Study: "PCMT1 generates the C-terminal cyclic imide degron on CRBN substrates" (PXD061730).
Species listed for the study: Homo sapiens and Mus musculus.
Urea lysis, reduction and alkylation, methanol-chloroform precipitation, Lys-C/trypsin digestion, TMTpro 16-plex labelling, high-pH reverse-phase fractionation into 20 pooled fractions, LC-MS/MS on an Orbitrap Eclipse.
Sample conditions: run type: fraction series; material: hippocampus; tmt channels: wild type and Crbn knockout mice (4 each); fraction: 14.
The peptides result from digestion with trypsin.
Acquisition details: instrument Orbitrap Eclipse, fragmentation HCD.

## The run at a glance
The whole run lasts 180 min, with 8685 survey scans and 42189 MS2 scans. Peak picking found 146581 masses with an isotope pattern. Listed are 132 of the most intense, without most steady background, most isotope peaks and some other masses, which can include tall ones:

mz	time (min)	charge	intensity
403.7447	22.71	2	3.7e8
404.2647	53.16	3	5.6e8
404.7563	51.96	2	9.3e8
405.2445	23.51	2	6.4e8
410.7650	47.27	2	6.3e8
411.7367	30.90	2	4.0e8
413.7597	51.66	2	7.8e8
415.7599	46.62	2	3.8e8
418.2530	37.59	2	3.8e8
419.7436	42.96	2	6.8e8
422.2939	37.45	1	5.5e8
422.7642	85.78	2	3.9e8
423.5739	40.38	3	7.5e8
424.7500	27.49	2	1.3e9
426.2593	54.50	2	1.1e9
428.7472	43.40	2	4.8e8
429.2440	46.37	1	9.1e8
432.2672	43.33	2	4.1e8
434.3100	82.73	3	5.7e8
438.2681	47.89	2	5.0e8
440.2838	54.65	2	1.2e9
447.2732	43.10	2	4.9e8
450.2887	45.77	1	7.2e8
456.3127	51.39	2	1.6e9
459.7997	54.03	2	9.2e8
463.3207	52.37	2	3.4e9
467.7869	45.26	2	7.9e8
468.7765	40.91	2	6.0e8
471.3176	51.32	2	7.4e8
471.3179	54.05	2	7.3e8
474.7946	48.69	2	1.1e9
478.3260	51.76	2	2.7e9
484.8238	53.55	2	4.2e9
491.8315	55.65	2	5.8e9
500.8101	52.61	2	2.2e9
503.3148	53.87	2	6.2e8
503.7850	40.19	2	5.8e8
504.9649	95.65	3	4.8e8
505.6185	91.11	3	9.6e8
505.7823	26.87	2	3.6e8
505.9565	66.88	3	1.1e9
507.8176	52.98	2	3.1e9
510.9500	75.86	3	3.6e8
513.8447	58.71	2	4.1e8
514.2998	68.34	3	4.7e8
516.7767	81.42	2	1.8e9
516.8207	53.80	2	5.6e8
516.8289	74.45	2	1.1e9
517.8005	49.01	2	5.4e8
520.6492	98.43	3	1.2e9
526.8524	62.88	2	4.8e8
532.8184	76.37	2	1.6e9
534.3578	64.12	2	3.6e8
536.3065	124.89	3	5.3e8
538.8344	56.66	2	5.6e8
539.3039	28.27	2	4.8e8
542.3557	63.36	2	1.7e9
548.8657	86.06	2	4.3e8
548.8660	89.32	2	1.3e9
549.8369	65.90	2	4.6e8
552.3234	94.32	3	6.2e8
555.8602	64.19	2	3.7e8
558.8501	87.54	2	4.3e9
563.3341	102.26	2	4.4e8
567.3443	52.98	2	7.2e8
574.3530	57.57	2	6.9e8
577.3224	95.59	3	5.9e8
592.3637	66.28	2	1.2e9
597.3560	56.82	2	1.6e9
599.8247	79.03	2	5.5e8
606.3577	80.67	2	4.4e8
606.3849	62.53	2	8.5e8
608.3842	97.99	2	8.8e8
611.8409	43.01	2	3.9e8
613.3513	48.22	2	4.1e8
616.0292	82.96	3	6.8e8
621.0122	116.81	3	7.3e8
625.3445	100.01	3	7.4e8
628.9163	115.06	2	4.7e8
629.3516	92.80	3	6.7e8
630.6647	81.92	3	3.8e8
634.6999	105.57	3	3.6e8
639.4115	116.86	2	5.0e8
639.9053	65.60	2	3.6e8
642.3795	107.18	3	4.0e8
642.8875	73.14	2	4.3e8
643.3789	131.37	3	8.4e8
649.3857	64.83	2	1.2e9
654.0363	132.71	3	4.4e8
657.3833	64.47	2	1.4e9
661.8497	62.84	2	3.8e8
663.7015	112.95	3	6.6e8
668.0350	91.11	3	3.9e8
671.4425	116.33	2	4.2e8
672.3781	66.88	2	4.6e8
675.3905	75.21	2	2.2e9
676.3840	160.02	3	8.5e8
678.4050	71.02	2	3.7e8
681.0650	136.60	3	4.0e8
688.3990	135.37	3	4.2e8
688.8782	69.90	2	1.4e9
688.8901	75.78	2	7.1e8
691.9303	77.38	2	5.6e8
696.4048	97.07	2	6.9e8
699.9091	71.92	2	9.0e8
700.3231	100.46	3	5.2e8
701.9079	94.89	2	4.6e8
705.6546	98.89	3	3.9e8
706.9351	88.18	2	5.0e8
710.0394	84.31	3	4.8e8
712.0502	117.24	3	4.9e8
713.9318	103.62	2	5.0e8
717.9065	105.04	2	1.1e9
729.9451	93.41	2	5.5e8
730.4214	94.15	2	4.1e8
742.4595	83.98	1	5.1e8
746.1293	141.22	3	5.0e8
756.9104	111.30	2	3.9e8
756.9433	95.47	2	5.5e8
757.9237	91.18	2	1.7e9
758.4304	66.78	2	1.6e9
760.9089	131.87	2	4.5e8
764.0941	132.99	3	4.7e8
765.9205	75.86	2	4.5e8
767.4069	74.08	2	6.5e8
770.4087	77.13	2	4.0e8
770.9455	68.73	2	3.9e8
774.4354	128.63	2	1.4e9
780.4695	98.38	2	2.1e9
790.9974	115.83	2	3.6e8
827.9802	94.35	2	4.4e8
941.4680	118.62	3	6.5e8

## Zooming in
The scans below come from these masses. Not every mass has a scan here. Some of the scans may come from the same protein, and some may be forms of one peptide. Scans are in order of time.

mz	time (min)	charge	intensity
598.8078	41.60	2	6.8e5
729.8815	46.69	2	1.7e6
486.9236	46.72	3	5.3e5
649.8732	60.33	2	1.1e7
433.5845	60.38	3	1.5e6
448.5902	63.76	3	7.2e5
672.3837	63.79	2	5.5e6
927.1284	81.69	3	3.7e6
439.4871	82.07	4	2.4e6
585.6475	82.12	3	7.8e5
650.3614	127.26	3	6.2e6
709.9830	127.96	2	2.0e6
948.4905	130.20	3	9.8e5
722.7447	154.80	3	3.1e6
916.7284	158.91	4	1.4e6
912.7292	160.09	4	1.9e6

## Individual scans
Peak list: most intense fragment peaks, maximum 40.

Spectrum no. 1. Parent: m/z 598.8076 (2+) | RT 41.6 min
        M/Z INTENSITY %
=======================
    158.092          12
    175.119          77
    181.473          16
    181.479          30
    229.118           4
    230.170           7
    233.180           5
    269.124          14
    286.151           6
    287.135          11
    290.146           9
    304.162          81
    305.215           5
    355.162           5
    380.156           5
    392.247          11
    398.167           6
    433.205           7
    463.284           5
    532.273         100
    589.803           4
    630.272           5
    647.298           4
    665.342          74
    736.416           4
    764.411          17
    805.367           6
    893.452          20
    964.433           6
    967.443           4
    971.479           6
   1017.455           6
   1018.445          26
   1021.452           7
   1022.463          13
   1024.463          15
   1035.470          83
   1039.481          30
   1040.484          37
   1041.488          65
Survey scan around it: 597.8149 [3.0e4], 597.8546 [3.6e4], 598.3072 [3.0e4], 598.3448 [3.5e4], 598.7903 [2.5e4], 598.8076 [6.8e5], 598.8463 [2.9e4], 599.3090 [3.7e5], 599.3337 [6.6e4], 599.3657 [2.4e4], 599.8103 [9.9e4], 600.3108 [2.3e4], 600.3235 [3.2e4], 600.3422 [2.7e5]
Fragment annotation:
y1+ +R: 175.12
y2+ +E: 304.16
y3+ +E: 433.21
y4+ +V: 532.27
y5+ +D: 647.30
y7+ +AS: 805.37
b1+ +(tmtpro)-S: 392.25
b2+ +A: 463.28
b4+ +SD: 665.34
b5+ +V: 764.41
b6+ +E: 893.45
y1-NH3+: 158.09
y2-H2O+: 286.15
y2-NH3+: 287.14
y5-NH3+: 630.27
a5+: 736.42
prec-H2O++: 589.80
int(VE): 229.12
intact tag: 305.22
Matches:
* (tmtpro)-SASDVEER | 99%

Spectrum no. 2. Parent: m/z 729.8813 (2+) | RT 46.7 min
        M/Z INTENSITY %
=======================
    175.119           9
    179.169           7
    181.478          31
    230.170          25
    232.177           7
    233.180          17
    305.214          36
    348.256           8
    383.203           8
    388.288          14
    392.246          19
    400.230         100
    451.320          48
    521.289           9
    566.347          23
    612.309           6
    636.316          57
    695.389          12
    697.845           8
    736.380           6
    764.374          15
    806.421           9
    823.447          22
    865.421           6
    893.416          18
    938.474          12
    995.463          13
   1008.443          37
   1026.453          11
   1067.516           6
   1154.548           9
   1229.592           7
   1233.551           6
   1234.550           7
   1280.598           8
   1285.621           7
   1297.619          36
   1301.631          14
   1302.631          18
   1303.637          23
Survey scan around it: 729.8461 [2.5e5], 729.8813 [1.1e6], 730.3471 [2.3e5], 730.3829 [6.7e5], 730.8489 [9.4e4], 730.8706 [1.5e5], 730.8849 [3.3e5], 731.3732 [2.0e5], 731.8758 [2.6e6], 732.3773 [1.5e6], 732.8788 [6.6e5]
Fragment annotation:
y1+ +K(tmtpro): 451.32
y2+ +D: 566.35
y3+ +E: 695.39
y4+ +Q: 823.45
y5+ +D: 938.47
y6+ +E: 1067.52
b1+ +(tmtpro)-S: 392.25
b2+ +E: 521.29
b3+ +D: 636.32
b4+ +Q: 764.37
b5+ +E: 893.42
b6+ +D: 1008.44
y4-NH3+: 806.42
a4+: 736.38
a5+: 865.42
intact tag: 305.21
Matches:
* (tmtpro)-SEDQEDK(tmtpro) | 99%

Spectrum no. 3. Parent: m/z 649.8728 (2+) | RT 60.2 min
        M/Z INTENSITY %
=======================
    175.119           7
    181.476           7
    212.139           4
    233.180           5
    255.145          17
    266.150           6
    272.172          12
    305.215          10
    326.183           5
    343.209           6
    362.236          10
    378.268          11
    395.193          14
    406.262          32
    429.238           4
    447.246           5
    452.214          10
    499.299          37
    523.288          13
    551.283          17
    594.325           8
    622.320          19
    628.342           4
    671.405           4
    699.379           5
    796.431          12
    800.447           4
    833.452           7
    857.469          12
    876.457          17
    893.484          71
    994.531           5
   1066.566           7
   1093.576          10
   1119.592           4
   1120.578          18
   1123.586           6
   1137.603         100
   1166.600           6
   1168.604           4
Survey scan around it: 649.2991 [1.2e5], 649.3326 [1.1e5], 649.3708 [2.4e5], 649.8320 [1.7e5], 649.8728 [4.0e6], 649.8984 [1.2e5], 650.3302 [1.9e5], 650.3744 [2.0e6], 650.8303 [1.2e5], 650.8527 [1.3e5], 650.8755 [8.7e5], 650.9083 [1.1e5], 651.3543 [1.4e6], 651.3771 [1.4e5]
Fragment annotation:
y1+ +R: 175.12
y2+ +P: 272.17
y3+ +A: 343.21
y5+ +GV: 499.30
y6+ +E: 628.34
y7+ +A: 699.38
y8+ +P: 796.43
y9+ +P: 893.48
y9++: 447.25
b1+ +(tmtpro)-T: 406.26
b4+ +PPA: 671.41
b5+ +E: 800.45
b6+ +G: 857.47
y2-NH3+: 255.15
y3-NH3+: 326.18
y9-NH3+: 876.46
a1+: 378.27
int(PPA): 266.15
int(PPAE): 395.19
int(PPAEG): 452.21
int(PPAEGV): 551.28
intact tag: 305.22
Matches:
* (tmtpro)-TPPAEGVAPR | 99%

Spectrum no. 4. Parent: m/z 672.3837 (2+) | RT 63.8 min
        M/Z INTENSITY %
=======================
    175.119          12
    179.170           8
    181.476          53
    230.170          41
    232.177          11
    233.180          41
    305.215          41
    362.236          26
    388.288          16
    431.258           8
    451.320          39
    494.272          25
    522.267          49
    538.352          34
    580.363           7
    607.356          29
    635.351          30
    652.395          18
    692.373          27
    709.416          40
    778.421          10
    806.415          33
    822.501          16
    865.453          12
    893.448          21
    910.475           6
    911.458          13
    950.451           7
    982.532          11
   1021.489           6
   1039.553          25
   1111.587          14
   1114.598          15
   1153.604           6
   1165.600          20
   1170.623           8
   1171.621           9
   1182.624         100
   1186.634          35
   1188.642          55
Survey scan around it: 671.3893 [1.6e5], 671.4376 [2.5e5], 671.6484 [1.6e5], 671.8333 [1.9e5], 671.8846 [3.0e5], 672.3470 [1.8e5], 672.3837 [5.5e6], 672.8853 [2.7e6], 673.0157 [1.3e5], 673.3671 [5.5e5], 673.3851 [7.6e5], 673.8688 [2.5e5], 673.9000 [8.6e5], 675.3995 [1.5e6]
Fragment annotation:
y1+ +K(tmtpro): 451.32
y2+ +S: 538.35
y3+ +N: 652.40
y4+ +G: 709.42
y5+ +L: 822.50
y6+ +C(cam): 982.53
b1+ +(tmtpro)-G: 362.24
b2+ +C(cam): 522.27
b3+ +L: 635.35
b4+ +G: 692.37
b5+ +N: 806.42
b6+ +S: 893.45
a2+: 494.27
a3+: 607.36
a5+: 778.42
a6+: 865.45
intact tag: 305.22
Matches:
* (tmtpro)-GC(cam)LGNSK(tmtpro) | 99%

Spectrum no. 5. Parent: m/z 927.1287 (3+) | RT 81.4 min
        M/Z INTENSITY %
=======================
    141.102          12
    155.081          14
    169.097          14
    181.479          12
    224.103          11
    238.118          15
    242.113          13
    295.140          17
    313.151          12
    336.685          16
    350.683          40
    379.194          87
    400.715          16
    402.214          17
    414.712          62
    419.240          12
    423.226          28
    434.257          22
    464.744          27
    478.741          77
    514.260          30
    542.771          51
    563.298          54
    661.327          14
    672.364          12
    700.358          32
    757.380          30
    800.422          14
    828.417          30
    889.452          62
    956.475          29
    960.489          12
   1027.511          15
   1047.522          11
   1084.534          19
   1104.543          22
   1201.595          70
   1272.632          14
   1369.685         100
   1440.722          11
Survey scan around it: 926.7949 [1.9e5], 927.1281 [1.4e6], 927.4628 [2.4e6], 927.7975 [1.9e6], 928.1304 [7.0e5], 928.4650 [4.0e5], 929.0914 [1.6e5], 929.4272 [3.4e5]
Fragment annotation:
y3+ +PFR: 419.24
y8+: 889.45
y9+ +A: 960.49
y10+ +S: 1047.52
y11+ +G: 1104.54
y12+ +P: 1201.60
y13+ +A: 1272.63
y14+ +P: 1369.69
y15+ +A: 1440.72
b1+ +(tmtpro)-E: 434.26
b2+ +E: 563.30
b3+ +H: 700.36
b3++: 350.68
b4+ +G: 757.38
b4++: 379.19
b5+ +A: 828.42
b5++: 414.71
b6+ +Q: 956.48
b6++: 478.74
b7+ +A: 1027.51
b7++: 514.26
b8+ +G: 1084.53
b8++: 542.77
y3-NH3+: 402.21
b11-H2O++: 661.33
a3+: 672.36
a5+: 800.42
int(PA-CO): 141.10
int(GP): 155.08
int(PA): 169.10
int(PGS-H2O): 224.10
int(PGS): 242.11
int(GPAS): 313.15
Matches:
* (tmtpro)-EEHGAQAGPASAPAPGSAPTQGSPFR | 99%

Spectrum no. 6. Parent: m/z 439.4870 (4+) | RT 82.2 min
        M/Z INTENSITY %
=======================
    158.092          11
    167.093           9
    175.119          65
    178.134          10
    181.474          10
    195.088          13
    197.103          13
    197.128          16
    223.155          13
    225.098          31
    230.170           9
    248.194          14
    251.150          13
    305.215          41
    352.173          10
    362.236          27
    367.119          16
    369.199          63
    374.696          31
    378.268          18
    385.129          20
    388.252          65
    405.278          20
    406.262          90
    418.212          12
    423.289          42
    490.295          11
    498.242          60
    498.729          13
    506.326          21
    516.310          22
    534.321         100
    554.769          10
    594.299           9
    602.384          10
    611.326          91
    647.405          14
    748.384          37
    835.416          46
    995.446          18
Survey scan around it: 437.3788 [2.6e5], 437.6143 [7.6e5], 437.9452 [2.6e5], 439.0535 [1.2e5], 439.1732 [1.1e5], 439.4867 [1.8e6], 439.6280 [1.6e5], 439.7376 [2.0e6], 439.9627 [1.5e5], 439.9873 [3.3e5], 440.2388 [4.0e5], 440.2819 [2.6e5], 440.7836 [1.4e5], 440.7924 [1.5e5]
Fragment annotation:
y1+ +R: 175.12
y3+ +GH: 369.20
y4+ +E: 498.24
y5+ +L: 611.33
y6+ +H: 748.38
y6++: 374.70
y7+ +S: 835.42
y7++: 418.21
y8+ +C(cam): 995.45
y9++ +L: 554.77
b1+ +(tmtpro)-T: 406.26
b2+ +Q: 534.32
b3+ +I: 647.41
y1-NH3+: 158.09
y3-NH3+: 352.17
y5-NH3+: 594.30
b2-H2O+: 516.31
a1+: 378.27
a2+: 506.33
int(GH-CO): 167.09
int(GH): 195.09
int(SH-CO): 197.10
int(HL-CO): 223.16
int(SH): 225.10
int(HL): 251.15
int(C(cam)SH-H2O): 367.12
int(C(cam)SH): 385.13
intact tag: 305.22
Matches:
* (tmtpro)-TQILC(cam)SHLEGHR | 99%

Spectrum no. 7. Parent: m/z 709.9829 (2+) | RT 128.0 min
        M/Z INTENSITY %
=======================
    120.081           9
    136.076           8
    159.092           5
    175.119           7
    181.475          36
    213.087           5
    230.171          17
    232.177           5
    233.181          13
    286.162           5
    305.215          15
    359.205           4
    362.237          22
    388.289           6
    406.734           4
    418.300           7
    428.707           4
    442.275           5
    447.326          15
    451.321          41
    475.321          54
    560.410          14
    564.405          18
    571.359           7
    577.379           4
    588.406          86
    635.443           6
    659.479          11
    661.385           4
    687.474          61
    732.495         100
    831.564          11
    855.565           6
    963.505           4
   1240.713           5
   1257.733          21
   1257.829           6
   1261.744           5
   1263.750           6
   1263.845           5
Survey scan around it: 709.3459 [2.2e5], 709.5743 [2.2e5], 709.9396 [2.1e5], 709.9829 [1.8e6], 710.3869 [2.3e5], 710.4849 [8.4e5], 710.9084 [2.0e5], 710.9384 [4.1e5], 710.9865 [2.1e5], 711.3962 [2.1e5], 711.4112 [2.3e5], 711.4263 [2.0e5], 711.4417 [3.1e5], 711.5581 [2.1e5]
Fragment annotation:
y1+ +K(tmtpro): 451.32
y2+ +L: 564.41
y3+ +A: 635.44
y4+ +P: 732.50
y5+ +V: 831.56
b1+ +(tmtpro)-G: 362.24
b2+ +L: 475.32
b3+ +L: 588.41
b4+ +V: 687.47
b6+ +PA: 855.57
a2+: 447.33
a3+: 560.41
a4+: 659.48
intact tag: 305.22
Matches:
* (tmtpro)-GLLVPALK(tmtpro) | 99%

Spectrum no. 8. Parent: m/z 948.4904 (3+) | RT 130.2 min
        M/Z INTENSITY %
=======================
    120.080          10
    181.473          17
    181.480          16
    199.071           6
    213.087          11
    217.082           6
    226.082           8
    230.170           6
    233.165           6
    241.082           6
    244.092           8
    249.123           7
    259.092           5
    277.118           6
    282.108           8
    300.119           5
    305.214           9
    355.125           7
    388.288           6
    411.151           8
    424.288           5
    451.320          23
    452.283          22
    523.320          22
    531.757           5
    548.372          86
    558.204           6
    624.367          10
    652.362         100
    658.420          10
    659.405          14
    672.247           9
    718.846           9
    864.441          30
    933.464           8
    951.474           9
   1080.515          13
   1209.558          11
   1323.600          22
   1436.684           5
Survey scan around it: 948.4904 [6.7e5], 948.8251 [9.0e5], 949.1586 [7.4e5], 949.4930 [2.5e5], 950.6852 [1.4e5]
Fragment annotation:
y1+ +K(tmtpro): 451.32
y2+ +P: 548.37
b1+ +(tmtpro)-F: 452.28
b2+ +A: 523.32
b3+ +E: 652.36
b5+ +PD: 864.44
b6+ +S: 951.47
b7+ +E: 1080.52
b8+ +E: 1209.56
b9+ +N: 1323.60
b10+ +I: 1436.68
y3-H2O+: 658.42
y3-NH3+: 659.41
b6-H2O+: 933.46
a1+: 424.29
a3+: 624.37
int(SE-H2O): 199.07
int(PD): 213.09
int(SE): 217.08
int(EN-H2O): 226.08
int(EE-H2O): 241.08
int(EN): 244.09
int(FE-CO): 249.12
int(EE): 259.09
int(FE): 277.12
int(PDS-H2O): 282.11
int(PDS): 300.12
int(PDSEE): 558.20
int(PDSEEN): 672.25
imm F: 120.08
intact tag: 305.21
Matches:
* (tmtpro)-FAEPDSEENILFEENVQPK(tmtpro) | 99%

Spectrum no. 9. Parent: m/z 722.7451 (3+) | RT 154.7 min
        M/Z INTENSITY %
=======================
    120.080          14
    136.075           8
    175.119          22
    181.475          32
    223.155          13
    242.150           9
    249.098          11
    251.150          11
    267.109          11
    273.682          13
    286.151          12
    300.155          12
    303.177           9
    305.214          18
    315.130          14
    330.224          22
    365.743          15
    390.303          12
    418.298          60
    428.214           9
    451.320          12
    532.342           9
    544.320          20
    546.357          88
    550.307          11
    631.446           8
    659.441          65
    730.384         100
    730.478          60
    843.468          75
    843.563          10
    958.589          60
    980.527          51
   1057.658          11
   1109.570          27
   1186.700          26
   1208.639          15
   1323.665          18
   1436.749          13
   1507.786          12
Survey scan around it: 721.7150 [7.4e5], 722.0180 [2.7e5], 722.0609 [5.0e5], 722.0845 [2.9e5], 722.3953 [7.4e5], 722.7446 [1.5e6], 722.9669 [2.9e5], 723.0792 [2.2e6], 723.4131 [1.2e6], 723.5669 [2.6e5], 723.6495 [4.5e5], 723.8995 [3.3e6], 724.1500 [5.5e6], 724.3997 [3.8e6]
Fragment annotation:
y1+ +R: 175.12
y2+ +Q: 303.18
y4+ +QI: 544.32
y6+ +GE: 730.38
y7+ +L: 843.47
y8+ +H: 980.53
y9+ +E: 1109.57
y10+ +V: 1208.64
y11+ +D: 1323.67
y12+ +L: 1436.75
y13+ +A: 1507.79
b1+ +(tmtpro)-L: 418.30
b2+ +Q: 546.36
b3+ +L: 659.44
b4+ +A: 730.48
b5+ +L: 843.56
b6+ +D: 958.59
b7+ +V: 1057.66
b8+ +E: 1186.70
y2-NH3+: 286.15
a1+: 390.30
a3+: 631.45
int(HL-CO): 223.16
int(QL): 242.15
int(EH-H2O): 249.10
int(HL): 251.15
int(EH): 267.11
int(ALD): 300.16
int(GEQ): 315.13
int(LGEQ): 428.21
intact tag: 305.21
Matches:
* (tmtpro)-LQLALDVEHLGEQIQR | 99%

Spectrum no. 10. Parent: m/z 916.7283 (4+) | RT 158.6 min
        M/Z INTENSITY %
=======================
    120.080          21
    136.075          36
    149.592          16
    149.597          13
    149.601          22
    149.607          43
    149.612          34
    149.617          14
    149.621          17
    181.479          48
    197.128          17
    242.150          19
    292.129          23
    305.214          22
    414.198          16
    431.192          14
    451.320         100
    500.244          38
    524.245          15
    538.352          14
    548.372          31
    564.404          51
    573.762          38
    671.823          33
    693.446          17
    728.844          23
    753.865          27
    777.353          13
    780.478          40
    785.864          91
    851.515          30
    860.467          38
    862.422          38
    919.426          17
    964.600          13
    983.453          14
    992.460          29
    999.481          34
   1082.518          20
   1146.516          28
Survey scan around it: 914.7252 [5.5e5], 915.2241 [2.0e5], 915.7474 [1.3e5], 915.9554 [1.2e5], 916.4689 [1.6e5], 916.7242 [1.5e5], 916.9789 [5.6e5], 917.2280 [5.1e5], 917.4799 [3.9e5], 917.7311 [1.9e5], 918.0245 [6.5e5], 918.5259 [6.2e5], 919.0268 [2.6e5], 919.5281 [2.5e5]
Fragment annotation:
y1+ +K(tmtpro): 451.32
y2+ +L: 564.40
y3+ +E: 693.45
y4+ +S: 780.48
y5+ +A: 851.52
y6+ +L: 964.60
b5+: 862.42
b6+ +H: 999.48
b6++: 500.24
b7+ +M(ox): 1146.52
b7++: 573.76
b9++ +PV: 671.82
b10++ +N: 728.84
b11++ +N: 785.86
b15++: 992.46
b7-CH4SO+: 1082.52
b11-NH3++: 777.35
b14-H2O++: 919.43
b15-H2O++: 983.45
int(PV): 197.13
int(QI): 242.15
int(YQ): 292.13
int(PSTQ): 414.20
imm Y: 136.08
intact tag: 305.21
Matches:
* (tmtpro)-QGENEHM(ox)PVNNPSTQIYQLQALASELK(tmtpro) | 99%

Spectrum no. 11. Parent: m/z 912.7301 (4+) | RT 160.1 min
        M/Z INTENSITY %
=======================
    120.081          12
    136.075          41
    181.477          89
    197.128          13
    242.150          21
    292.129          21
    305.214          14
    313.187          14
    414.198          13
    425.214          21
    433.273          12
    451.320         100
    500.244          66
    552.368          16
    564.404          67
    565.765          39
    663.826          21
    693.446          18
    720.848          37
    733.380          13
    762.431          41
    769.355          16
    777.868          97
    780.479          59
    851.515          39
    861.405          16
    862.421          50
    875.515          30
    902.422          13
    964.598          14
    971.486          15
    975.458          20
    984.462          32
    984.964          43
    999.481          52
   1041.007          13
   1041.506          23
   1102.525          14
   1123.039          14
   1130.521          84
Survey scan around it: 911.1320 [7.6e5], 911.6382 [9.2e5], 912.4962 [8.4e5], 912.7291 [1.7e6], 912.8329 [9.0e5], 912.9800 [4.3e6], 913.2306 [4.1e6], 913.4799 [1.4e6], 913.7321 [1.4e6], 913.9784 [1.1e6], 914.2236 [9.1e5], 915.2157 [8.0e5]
Compared with scan 10, this peptide measures about 15.99 Da lighter. Shared peaks include that scan's b6+, b6++, y1+, y2+, y3+, y4+, y5+ and y6+. Moved by the same mass, divided by the ion's charge: scan 10's b7+ to 1130.52, b7++ to 565.77, b9++ to 663.83, b10++ to 720.85, b11++ to 777.87.
Fragment annotation:
y1+ +K(tmtpro): 451.32
y2+ +L: 564.40
y3+ +E: 693.45
y4+ +S: 780.48
y5+ +A: 851.52
y6+ +L: 964.60
b1+ +(tmtpro)-Q: 433.27
b4+ +GEN: 733.38
b5+ +E: 862.42
b6+ +H: 999.48
b6++: 500.24
b7+ +M: 1130.52
b7++: 565.77
b9++ +PV: 663.83
b10++ +N: 720.85
b11++ +N: 777.87
b15++: 984.46
b16++ +I: 1041.01
b11-NH3++: 769.36
b13-NH3++: 861.41
b15-H2O++: 975.46
a6+: 971.49
a7+: 1102.53
int(PV): 197.13
int(QI): 242.15
int(YQ): 292.13
int(LQA): 313.19
int(PSTQ): 414.20
int(PVNN): 425.21
imm Y: 136.08
intact tag: 305.21
b15++ iso1: 984.96
b16++ iso1: 1041.51
Matches:
* (tmtpro)-QGENEHMPVNNPSTQIYQLQALASELK(tmtpro) | 99%

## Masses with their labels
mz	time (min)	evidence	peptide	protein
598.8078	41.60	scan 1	(tmtpro)-SASDVEER	Sos1
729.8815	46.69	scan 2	(tmtpro)-SEDQEDK(tmtpro)	Sos1
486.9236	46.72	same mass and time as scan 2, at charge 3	(tmtpro)-SEDQEDK(tmtpro)	Sos1
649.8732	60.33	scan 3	(tmtpro)-TPPAEGVAPR	Arhgef33
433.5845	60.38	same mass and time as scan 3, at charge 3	(tmtpro)-TPPAEGVAPR	Arhgef33
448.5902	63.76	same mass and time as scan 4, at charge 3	(tmtpro)-GC(cam)LGNSK(tmtpro)	Gnas
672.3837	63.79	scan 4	(tmtpro)-GC(cam)LGNSK(tmtpro)	Gnas
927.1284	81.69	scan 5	(tmtpro)-EEHGAQAGPASAPAPGSAPTQGSPFR	Arhgef33
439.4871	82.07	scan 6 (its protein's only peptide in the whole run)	(tmtpro)-TQILC(cam)SHLEGHR	Wfs1 (rests on one peptide)
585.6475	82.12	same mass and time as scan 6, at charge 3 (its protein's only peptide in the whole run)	(tmtpro)-TQILC(cam)SHLEGHR	Wfs1 (rests on one peptide)
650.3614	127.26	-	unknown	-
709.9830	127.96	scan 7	(tmtpro)-GLLVPALK(tmtpro)	Sos1
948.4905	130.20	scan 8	(tmtpro)-FAEPDSEENILFEENVQPK(tmtpro)	Sos1
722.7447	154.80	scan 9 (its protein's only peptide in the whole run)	(tmtpro)-LQLALDVEHLGEQIQR	Cog2 (rests on one peptide)
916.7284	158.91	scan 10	(tmtpro)-QGENEHM(ox)PVNNPSTQIYQLQALASELK(tmtpro)	Arhgef33
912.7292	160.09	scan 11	(tmtpro)-QGENEHMPVNNPSTQIYQLQALASELK(tmtpro)	Arhgef33

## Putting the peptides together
- Scans 1, 2, 7 and 8: 4 peptides of Son of sevenless homolog 1 (Sos1, Q62245). These scans cover residues 21-28, 66-73, 364-370 and 577-595 of its 1319 residues.
- Scans 3, 5, 10 and 11: 3 peptides of Rho guanine nucleotide exchange factor 33 (Arhgef33, Q8BW86). These scans cover residues 8-34, 126-151 and 724-733 of its 850 residues.